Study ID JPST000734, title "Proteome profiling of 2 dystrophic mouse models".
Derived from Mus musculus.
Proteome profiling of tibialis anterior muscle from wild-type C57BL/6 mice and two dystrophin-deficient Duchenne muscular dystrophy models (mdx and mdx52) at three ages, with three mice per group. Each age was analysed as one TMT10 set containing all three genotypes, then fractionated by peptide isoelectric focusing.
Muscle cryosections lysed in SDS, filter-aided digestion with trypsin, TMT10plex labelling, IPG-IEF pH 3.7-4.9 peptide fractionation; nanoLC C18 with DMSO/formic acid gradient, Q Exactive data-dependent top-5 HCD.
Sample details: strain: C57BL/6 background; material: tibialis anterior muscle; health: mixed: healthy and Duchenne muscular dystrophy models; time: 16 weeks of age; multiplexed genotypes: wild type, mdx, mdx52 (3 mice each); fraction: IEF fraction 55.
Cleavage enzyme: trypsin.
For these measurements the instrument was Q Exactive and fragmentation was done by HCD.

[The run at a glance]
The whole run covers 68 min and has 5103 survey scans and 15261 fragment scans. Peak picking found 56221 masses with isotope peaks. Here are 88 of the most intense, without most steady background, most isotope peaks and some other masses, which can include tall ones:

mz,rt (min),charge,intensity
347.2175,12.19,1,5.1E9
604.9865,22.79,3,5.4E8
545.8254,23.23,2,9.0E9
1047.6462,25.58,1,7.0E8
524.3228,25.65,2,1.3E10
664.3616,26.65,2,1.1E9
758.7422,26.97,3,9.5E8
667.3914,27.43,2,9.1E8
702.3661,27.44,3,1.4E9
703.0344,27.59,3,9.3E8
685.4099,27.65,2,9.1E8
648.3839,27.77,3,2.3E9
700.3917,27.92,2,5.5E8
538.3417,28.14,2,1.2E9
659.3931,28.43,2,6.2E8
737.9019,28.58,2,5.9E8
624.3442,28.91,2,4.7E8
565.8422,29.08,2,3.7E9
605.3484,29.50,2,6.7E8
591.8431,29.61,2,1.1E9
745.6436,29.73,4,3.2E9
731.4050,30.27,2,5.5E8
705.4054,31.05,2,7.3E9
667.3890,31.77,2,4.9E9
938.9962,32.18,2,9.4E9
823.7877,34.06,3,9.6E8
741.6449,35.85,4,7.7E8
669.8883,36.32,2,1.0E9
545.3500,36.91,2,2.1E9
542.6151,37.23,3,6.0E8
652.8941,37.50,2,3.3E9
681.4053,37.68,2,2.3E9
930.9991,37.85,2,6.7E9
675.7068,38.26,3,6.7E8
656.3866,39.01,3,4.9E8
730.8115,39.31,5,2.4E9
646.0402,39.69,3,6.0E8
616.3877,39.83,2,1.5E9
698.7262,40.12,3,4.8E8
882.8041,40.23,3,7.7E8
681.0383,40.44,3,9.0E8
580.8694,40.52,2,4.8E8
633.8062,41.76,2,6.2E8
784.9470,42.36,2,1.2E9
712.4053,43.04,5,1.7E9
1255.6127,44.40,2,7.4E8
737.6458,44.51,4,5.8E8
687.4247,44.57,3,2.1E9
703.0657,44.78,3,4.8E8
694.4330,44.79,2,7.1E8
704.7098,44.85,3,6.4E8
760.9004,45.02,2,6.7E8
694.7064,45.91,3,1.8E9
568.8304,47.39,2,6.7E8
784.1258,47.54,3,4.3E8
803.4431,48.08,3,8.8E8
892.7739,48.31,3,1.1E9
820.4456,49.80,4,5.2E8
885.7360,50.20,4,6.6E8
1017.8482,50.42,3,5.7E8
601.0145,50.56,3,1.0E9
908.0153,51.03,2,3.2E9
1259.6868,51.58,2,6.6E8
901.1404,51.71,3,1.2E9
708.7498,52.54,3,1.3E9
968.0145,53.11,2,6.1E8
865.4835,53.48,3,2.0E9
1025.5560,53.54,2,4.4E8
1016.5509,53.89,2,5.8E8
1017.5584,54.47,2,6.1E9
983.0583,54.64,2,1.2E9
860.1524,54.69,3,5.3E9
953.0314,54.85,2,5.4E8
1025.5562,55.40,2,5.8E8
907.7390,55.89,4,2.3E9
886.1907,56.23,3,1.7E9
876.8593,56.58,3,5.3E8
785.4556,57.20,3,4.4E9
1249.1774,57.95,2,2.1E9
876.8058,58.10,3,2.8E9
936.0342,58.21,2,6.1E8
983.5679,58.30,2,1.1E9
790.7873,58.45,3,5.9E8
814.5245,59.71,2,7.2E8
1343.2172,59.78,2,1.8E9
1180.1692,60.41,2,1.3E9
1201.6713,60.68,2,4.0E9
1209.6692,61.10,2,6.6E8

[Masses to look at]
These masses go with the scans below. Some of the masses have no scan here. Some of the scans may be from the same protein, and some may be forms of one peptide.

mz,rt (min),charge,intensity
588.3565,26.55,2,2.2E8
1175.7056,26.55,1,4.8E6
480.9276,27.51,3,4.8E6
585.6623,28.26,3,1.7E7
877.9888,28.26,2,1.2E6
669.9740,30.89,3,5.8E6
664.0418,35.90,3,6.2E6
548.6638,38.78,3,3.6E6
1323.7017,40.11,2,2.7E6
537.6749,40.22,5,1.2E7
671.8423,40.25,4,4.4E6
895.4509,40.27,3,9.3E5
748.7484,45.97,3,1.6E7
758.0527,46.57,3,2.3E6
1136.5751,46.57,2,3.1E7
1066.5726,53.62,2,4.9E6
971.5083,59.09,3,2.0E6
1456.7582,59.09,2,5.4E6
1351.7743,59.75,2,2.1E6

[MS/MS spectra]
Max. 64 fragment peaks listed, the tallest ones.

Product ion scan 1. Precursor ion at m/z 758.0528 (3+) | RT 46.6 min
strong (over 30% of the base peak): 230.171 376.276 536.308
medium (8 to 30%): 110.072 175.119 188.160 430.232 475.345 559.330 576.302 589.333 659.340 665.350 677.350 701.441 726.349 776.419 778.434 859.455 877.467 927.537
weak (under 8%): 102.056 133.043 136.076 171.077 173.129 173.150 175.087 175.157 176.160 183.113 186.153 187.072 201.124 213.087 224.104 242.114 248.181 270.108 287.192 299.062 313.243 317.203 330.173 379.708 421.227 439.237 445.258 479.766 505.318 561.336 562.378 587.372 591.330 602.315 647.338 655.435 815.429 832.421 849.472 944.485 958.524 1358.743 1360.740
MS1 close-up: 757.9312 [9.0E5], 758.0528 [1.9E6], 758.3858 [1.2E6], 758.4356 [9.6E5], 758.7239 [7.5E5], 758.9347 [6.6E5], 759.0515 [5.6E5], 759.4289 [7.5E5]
Ions assigned:
- immonium E, 102.056
- immonium C(cam), 133.043
- intact tag, 230.171
- y1, 376.276
- b3, 445.258
- y2, 536.308
- b4, 576.302
- y3-H2O, 647.338
- b5-H2O, 659.340
- y3, 665.350
- b5, 677.350
- b6, 776.419
- y4, 778.434
- y5, 849.472
- b7-H2O, 859.455
- b7, 877.467
- b8-H2O, 958.524
Match: [TMT6plex]-AGSMTVTVGETC[Carbamidomethyl]ALEC[Carbamidomethyl]K[TMT6plex]
Confidence: 0.99
Protein: Titin (Ttn, A2ASS6)

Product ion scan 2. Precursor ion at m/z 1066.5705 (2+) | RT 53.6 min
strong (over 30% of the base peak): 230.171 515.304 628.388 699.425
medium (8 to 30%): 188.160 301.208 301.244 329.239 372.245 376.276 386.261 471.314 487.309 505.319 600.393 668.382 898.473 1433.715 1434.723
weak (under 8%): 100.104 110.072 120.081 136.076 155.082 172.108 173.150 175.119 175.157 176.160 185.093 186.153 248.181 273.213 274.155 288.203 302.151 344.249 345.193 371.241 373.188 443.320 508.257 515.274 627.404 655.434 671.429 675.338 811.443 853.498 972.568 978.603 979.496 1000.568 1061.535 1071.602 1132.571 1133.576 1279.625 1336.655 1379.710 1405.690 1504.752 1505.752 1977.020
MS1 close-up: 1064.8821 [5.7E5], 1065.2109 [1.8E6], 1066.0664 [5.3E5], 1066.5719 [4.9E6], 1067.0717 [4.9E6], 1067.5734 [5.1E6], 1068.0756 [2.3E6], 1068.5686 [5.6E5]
Ions assigned:
- immonium F, 120.081
- immonium Y, 136.076
- PG internal, 155.082
- intact tag, 230.171
- a1, 301.244
- PGF internal, 302.151
- b1, 329.239
- APGF internal, 373.188
- y1, 376.276
- b2, 386.261
- a3, 487.309
- y2, 505.319
- b3, 515.304
- a4, 600.393
- b4, 628.388
- y3, 668.382
- a5, 671.429
- b5, 699.425
- y4, 811.443
- b7, 853.498
- y5, 898.473
- a8, 972.568
- b8, 1000.568
- y6, 1061.535
- b9, 1071.602
- y7, 1132.571
- y7 iso1, 1133.576
- y9, 1336.655
- y10, 1433.715
- y10 iso1, 1434.723
- y11, 1504.752
Match: [TMT6plex]-VGEIAPGFAYSE[Methyl]YEK[TMT6plex]
Confidence: 0.90
Protein: Titin (Ttn, A2ASS6)

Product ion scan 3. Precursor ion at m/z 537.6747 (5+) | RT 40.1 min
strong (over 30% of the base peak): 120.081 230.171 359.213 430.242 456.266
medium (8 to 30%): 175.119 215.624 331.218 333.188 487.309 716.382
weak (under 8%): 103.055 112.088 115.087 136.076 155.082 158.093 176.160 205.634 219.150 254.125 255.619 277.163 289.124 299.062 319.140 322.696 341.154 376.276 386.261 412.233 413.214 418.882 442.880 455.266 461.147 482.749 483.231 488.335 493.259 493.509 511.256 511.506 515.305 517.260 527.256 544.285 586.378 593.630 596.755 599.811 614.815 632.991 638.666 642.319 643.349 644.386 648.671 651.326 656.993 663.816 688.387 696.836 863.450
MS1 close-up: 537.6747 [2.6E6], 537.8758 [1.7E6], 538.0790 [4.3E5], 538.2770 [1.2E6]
Ions assigned:
- immonium R-NH3, 112.088
- immonium F, 120.081
- immonium Y, 136.076
- PG internal, 155.082
- y1-NH3, 158.093
- y1, 175.119
- y4++, 215.624
- intact tag, 230.171
- a1, 331.218
- y3, 333.188
- b1, 359.213
- y4-H2O, 412.233
- y4-NH3, 413.214
- y4, 430.242
- b2, 456.266
- EK[TMT6plex] internal, 487.309
- y5-NH3, 527.256
- y5, 544.285
- VEK[TMT6plex] internal, 586.378
- y6, 643.349
- y15+++, 656.993
- a4, 688.387
- b4, 716.382
- b5, 863.450
Match: [TMT6plex]-EPPYFVEK[TMT6plex]PQSQDVNPGTR, carrying a calcium ion in place of two protons (+37.947 Da) at an undetermined site
Confidence: 0.90
Protein: Titin (Ttn, A2ASS6)

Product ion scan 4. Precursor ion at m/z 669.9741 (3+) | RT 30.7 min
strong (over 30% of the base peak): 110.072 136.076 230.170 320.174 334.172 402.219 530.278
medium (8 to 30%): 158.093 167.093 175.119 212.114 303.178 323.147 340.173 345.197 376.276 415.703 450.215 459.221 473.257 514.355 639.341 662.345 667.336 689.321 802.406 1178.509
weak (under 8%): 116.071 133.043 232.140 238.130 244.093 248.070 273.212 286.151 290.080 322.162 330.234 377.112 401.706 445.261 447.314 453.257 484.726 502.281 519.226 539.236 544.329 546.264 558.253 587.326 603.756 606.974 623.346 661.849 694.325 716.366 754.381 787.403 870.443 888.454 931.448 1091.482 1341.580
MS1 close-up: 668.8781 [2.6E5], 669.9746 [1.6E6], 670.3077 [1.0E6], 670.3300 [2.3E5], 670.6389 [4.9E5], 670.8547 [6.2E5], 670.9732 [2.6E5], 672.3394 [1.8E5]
Ions assigned:
- immonium H, 110.072
- immonium C(cam), 133.043
- immonium Y, 136.076
- y1-NH3, 158.093
- y1, 175.119
- intact tag, 230.170
- y2, 232.140
- NE internal, 244.093
- SC[Carbamidomethyl] internal, 248.070
- y3-NH3, 286.151
- C[Carbamidomethyl]E internal, 290.080
- y3, 303.178
- b5++, 334.172
- SC[Carbamidomethyl]E internal, 377.112
- y7++, 401.706
- b2, 402.219
- b6++, 415.703
- a3, 445.261
- b7-H2O++, 450.215
- b7++, 459.221
- b3, 473.257
- a4, 502.281
- b4, 530.278
- b8++, 539.236
- y5, 546.264
- b9++, 603.756
- a5, 639.341
- b5, 667.336
- y6, 689.321
- y7, 802.406
- y8, 931.448
- y9, 1091.482
- y10, 1178.509
- y11, 1341.580
Match: [TMT6plex]-GDAGHYSC[Carbamidomethyl]EIE[Methyl]NEAGR
Confidence: 0.85
Protein: Titin (Ttn, A2ASS6)

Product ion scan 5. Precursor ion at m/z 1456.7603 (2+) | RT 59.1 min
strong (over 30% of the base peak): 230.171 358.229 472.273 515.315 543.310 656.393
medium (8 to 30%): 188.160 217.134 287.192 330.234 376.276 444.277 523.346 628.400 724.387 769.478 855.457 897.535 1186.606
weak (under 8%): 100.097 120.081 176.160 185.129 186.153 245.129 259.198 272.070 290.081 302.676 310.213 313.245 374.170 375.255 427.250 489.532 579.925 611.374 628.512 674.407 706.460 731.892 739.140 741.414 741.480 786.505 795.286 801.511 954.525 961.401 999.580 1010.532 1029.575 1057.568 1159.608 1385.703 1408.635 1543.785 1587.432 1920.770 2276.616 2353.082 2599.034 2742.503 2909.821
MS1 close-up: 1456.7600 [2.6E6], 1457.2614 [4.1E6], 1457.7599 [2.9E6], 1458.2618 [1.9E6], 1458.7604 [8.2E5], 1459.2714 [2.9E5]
Ions assigned:
- immonium F, 120.081
- AL internal, 185.129
- PF-CO internal, 217.134
- intact tag, 230.171
- PF internal, 245.129
- a1, 259.198
- C[Carbamidomethyl]E-H2O internal, 272.070
- b1, 287.192
- C[Carbamidomethyl]E internal, 290.081
- a2, 330.234
- b2, 358.229
- PFE internal, 374.170
- y1, 376.276
- a3, 444.277
- b3, 472.273
- a4, 515.315
- y2, 523.346
- b4, 543.310
- a5, 628.400
- b5, 656.393
- y3-NH3, 724.387
- y3, 741.414
- a6, 741.480
- b6, 769.478
- y4, 855.457
- b7, 897.535
- y5, 954.525
- a8, 1029.575
- b8, 1057.568
- b9, 1186.606
Match: [TMT6plex]-GANALLQC[Carbamidomethyl]EIAGTGPFEVNW[Dioxidation]FK[TMT6plex]
Confidence: 0.90
Protein: Titin (Ttn, A2ASS6)

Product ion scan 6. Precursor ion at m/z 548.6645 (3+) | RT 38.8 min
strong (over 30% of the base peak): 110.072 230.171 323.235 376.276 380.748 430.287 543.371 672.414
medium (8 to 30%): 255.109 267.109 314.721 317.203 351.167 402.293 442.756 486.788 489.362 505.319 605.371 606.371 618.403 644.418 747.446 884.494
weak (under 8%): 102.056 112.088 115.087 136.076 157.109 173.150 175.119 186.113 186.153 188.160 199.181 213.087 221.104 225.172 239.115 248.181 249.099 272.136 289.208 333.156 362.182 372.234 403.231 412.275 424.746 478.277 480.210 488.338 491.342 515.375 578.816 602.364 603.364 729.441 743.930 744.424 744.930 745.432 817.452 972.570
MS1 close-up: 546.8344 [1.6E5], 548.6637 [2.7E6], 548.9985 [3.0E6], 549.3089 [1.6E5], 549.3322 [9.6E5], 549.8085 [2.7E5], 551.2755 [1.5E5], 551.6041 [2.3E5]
Ions assigned:
- immonium E, 102.056
- immonium R-NH3, 112.088
- PD internal, 213.087
- intact tag, 230.171
- DR internal, 272.136
- a1, 289.208
- y3-NH3++, 314.721
- b1, 317.203
- y3++, 323.235
- y4-NH3++, 372.234
- y1, 376.276
- y4++, 380.748
- a2, 402.293
- b2-H2O, 412.275
- b2, 430.287
- y6-NH3++, 478.277
- y6++, 486.788
- y2, 489.362
- a3, 515.375
- b3, 543.371
- a4, 644.418
- b4, 672.414
- b6, 884.494
- y6, 972.570
Match: [TMT6plex]-SLLEPDDRIK[TMT6plex]
Confidence: 0.99
Protein: a variant or close relative of Titin (Ttn, A2ASS6)

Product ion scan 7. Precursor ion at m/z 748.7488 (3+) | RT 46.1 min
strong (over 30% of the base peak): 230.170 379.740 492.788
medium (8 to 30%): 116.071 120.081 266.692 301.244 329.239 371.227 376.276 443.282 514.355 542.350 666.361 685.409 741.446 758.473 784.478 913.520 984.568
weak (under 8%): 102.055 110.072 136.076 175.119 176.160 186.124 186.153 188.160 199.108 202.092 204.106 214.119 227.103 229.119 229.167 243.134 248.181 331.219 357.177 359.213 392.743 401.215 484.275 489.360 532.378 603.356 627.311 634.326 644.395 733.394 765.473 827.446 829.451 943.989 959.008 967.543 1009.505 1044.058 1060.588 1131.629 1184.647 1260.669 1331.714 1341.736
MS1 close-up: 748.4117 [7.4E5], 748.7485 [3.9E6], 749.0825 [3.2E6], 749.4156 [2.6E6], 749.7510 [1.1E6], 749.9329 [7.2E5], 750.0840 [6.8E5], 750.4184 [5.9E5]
Ions assigned:
- immonium E, 102.055
- immonium F, 120.081
- NV-CO internal, 186.124
- EP-CO internal, 199.108
- NV internal, 214.119
- EP internal, 227.103
- VE internal, 229.119
- intact tag, 230.170
- VE[Methyl] internal, 243.134
- y2++, 266.692
- a1, 301.244
- b1, 329.239
- NVE[Methyl] internal, 357.177
- y4-NH3++, 371.227
- y1, 376.276
- y4++, 379.740
- b2, 443.282
- y6-NH3++, 484.275
- y6++, 492.788
- a3, 514.355
- y2, 532.378
- b3, 542.350
- y3-NH3, 644.395
- y9++, 666.361
- b4, 685.409
- y4-NH3, 741.446
- y4, 758.473
- b5, 784.478
- b6, 913.520
- y6-NH3, 967.543
- y6, 984.568
- b7, 1060.588
- b8, 1131.629
- y8, 1184.647
- b9, 1260.669
- y9, 1331.714
Match: [TMT6plex]-VNVE[Methyl]VEFAEPEPERK[TMT6plex]
Confidence: 0.90
Protein: Titin (Ttn, A2ASS6)

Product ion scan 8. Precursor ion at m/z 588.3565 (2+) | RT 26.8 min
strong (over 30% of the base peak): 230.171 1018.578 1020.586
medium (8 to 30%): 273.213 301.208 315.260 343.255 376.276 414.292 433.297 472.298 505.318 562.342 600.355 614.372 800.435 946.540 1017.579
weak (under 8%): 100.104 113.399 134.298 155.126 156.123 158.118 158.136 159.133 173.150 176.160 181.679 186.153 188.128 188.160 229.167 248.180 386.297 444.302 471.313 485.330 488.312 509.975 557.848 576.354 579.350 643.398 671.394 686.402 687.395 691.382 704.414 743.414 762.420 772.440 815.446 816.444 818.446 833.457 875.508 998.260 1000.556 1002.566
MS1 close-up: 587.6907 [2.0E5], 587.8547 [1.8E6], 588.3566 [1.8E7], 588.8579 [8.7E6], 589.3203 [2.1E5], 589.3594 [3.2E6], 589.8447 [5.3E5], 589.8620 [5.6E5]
Ions assigned:
- intact tag, 230.171
- a1, 273.213
- b1, 301.208
- y1, 376.276
- a2, 386.297
- b2, 414.292
- y2, 433.297
- b3, 485.330
- y3, 562.342
- prec-H2O++, 579.350
- b4, 614.372
- y4, 691.382
- b5, 743.414
- y5, 762.420
- a6, 772.440
- b6, 800.435
- y6, 875.508
Match: [TMT6plex]-ALAEEGK[TMT6plex]
Confidence: 0.99
Protein: Titin (Ttn, A2ASS6)

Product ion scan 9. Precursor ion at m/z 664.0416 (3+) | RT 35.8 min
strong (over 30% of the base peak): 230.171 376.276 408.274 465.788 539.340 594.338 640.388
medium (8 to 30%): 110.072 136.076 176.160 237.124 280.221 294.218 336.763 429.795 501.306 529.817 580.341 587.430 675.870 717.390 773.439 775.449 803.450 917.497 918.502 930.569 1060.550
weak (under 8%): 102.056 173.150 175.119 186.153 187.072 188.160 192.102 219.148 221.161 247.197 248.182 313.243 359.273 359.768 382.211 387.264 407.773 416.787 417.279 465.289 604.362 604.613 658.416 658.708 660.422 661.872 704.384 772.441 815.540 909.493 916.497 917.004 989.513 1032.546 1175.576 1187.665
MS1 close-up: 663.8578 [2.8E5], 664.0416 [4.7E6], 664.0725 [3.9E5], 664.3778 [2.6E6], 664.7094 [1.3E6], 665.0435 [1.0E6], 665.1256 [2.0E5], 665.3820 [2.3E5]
Ions assigned:
- immonium E, 102.056
- immonium Y, 136.076
- DA internal, 187.072
- intact tag, 230.171
- b1++, 294.218
- y1, 376.276
- b3++, 408.274
- b4++, 465.788
- b5++, 501.306
- b6++, 529.817
- y2, 539.340
- b1, 587.430
- b7++, 594.338
- y3, 640.388
- b8++, 675.870
- b9-H2O++, 717.390
- y4, 803.450
- b3, 815.540
- b4, 930.569
- y6, 989.513
- y7, 1060.550
- y8, 1175.576
- b7, 1187.665
Match: [TMT6plex]-K[TMT6plex]LDDAGEYTYK[TMT6plex]
Confidence: 0.99
Protein: Titin (Ttn, A2ASS6)

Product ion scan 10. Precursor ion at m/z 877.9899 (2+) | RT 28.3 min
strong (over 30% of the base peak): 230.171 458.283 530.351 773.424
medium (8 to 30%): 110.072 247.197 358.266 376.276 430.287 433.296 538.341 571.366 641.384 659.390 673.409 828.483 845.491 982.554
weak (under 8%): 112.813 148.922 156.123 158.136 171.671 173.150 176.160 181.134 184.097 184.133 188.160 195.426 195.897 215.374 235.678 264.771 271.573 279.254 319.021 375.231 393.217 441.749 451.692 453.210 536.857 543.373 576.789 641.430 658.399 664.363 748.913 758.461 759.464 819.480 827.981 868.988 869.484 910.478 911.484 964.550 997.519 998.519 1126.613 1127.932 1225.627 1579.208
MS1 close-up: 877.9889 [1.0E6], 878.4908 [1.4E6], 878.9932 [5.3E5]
Ions assigned:
- immonium H, 110.072
- intact tag, 230.171
- y1-H2O, 358.266
- y1, 376.276
- a1, 430.287
- y2, 433.296
- LSDH internal, 453.210
- b1, 458.283
- y3, 530.351
- a2, 543.373
- b2, 571.366
- y4-H2O, 641.384
- b3, 658.399
- y4, 659.390
- y5, 758.461
- b4, 773.424
- y6, 845.491
- prec-H2O++, 868.988
- prec-NH3++, 869.484
- b5, 910.478
- b5 iso1, 911.484
- y7-H2O, 964.550
- y7, 982.554
- b6, 997.519
- b6 iso1, 998.519
- b8, 1225.627
Match: [TMT6plex]-K[Succinyl]LSDHSVEPGK[TMT6plex]
Confidence: 0.90
Protein: Titin (Ttn, A2ASS6)

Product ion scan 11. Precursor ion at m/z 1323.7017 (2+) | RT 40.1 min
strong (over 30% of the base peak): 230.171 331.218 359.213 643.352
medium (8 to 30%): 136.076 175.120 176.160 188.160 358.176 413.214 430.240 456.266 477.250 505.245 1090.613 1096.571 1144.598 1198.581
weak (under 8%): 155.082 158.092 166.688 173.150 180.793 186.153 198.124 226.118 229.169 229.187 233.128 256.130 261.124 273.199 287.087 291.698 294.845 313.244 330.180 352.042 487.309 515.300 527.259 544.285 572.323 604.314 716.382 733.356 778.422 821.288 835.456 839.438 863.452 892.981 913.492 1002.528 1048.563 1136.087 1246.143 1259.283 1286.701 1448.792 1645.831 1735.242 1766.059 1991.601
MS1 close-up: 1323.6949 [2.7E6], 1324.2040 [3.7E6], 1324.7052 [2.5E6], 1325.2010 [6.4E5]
Compared with scan 3, the neutral mass is about 37.95 Da lighter. Recurring here: scan 3's b1, b2, b4, b5, y1, y4, y5 and y6.
Ions assigned:
- immonium Y, 136.076
- PG internal, 155.082
- y1-NH3, 158.092
- y1, 175.120
- PQ-CO internal, 198.124
- PQ internal, 226.118
- intact tag, 230.171
- PY-CO internal, 233.128
- PGT internal, 256.130
- PY internal, 261.124
- a1, 331.218
- PPY internal, 358.176
- b1, 359.213
- y4-NH3, 413.214
- y4, 430.240
- b2, 456.266
- EK[TMT6plex] internal, 487.309
- PPYF internal, 505.245
- y5-NH3, 527.259
- y5, 544.285
- PPYFV internal, 604.314
- y6, 643.352
- b4, 716.382
- PPYFVE internal, 733.356
- y12++, 778.422
- a5, 835.456
- b5, 863.452
- b13++, 1002.528
- y18-NH3++, 1136.087
- y18++, 1144.598
- y11, 1198.581
Match: [TMT6plex]-EPPYFVEK[TMT6plex]PQSQDVNPGTR
Confidence: 0.99
Protein: Titin (Ttn, A2ASS6)

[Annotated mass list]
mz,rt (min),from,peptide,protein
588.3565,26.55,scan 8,[TMT6plex]-ALAEEGK[TMT6plex],Ttn
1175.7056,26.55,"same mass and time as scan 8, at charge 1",[TMT6plex]-ALAEEGK[TMT6plex],Ttn
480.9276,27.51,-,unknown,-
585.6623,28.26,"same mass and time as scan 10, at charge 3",[TMT6plex]-K[Succinyl]LSDHSVEPGK[TMT6plex],Ttn
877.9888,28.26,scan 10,[TMT6plex]-K[Succinyl]LSDHSVEPGK[TMT6plex],Ttn
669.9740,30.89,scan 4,[TMT6plex]-GDAGHYSC[Carbamidomethyl]EIE[Methyl]NEAGR,Ttn
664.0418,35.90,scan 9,[TMT6plex]-K[TMT6plex]LDDAGEYTYK[TMT6plex],Ttn
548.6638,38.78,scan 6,[TMT6plex]-SLLEPDDRIK[TMT6plex],a variant or close relative of Ttn
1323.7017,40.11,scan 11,[TMT6plex]-EPPYFVEK[TMT6plex]PQSQDVNPGTR,Ttn
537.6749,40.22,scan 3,[TMT6plex]-EPPYFVEK[TMT6plex]PQSQDVNPGTR with a calcium ion in place of two protons (+37.947 Da); the site is not settled,Ttn
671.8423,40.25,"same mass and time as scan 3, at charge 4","[TMT6plex]-EPPYFVEK[TMT6plex]PQSQDVNPGTR plus a calcium ion in place of two protons (+37.947 Da), site not determined",Ttn
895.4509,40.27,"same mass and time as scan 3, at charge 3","[TMT6plex]-EPPYFVEK[TMT6plex]PQSQDVNPGTR, carrying a calcium ion in place of two protons (+37.947 Da) at an undetermined site",Ttn
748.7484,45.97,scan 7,[TMT6plex]-VNVE[Methyl]VEFAEPEPERK[TMT6plex],Ttn
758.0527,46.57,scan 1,[TMT6plex]-AGSMTVTVGETC[Carbamidomethyl]ALEC[Carbamidomethyl]K[TMT6plex],Ttn
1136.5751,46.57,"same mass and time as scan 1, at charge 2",[TMT6plex]-AGSMTVTVGETC[Carbamidomethyl]ALEC[Carbamidomethyl]K[TMT6plex],Ttn
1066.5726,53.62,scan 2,[TMT6plex]-VGEIAPGFAYSE[Methyl]YEK[TMT6plex],Ttn
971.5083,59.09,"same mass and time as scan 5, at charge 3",[TMT6plex]-GANALLQC[Carbamidomethyl]EIAGTGPFEVNW[Dioxidation]FK[TMT6plex],Ttn
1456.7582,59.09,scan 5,[TMT6plex]-GANALLQC[Carbamidomethyl]EIAGTGPFEVNW[Dioxidation]FK[TMT6plex],Ttn
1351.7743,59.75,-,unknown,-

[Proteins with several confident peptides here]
- Scans 1, 2, 3, 4, 5, 6, 7, 8, 9, 10 and 11: 10 peptides of Titin (Ttn, A2ASS6) or of its close relatives.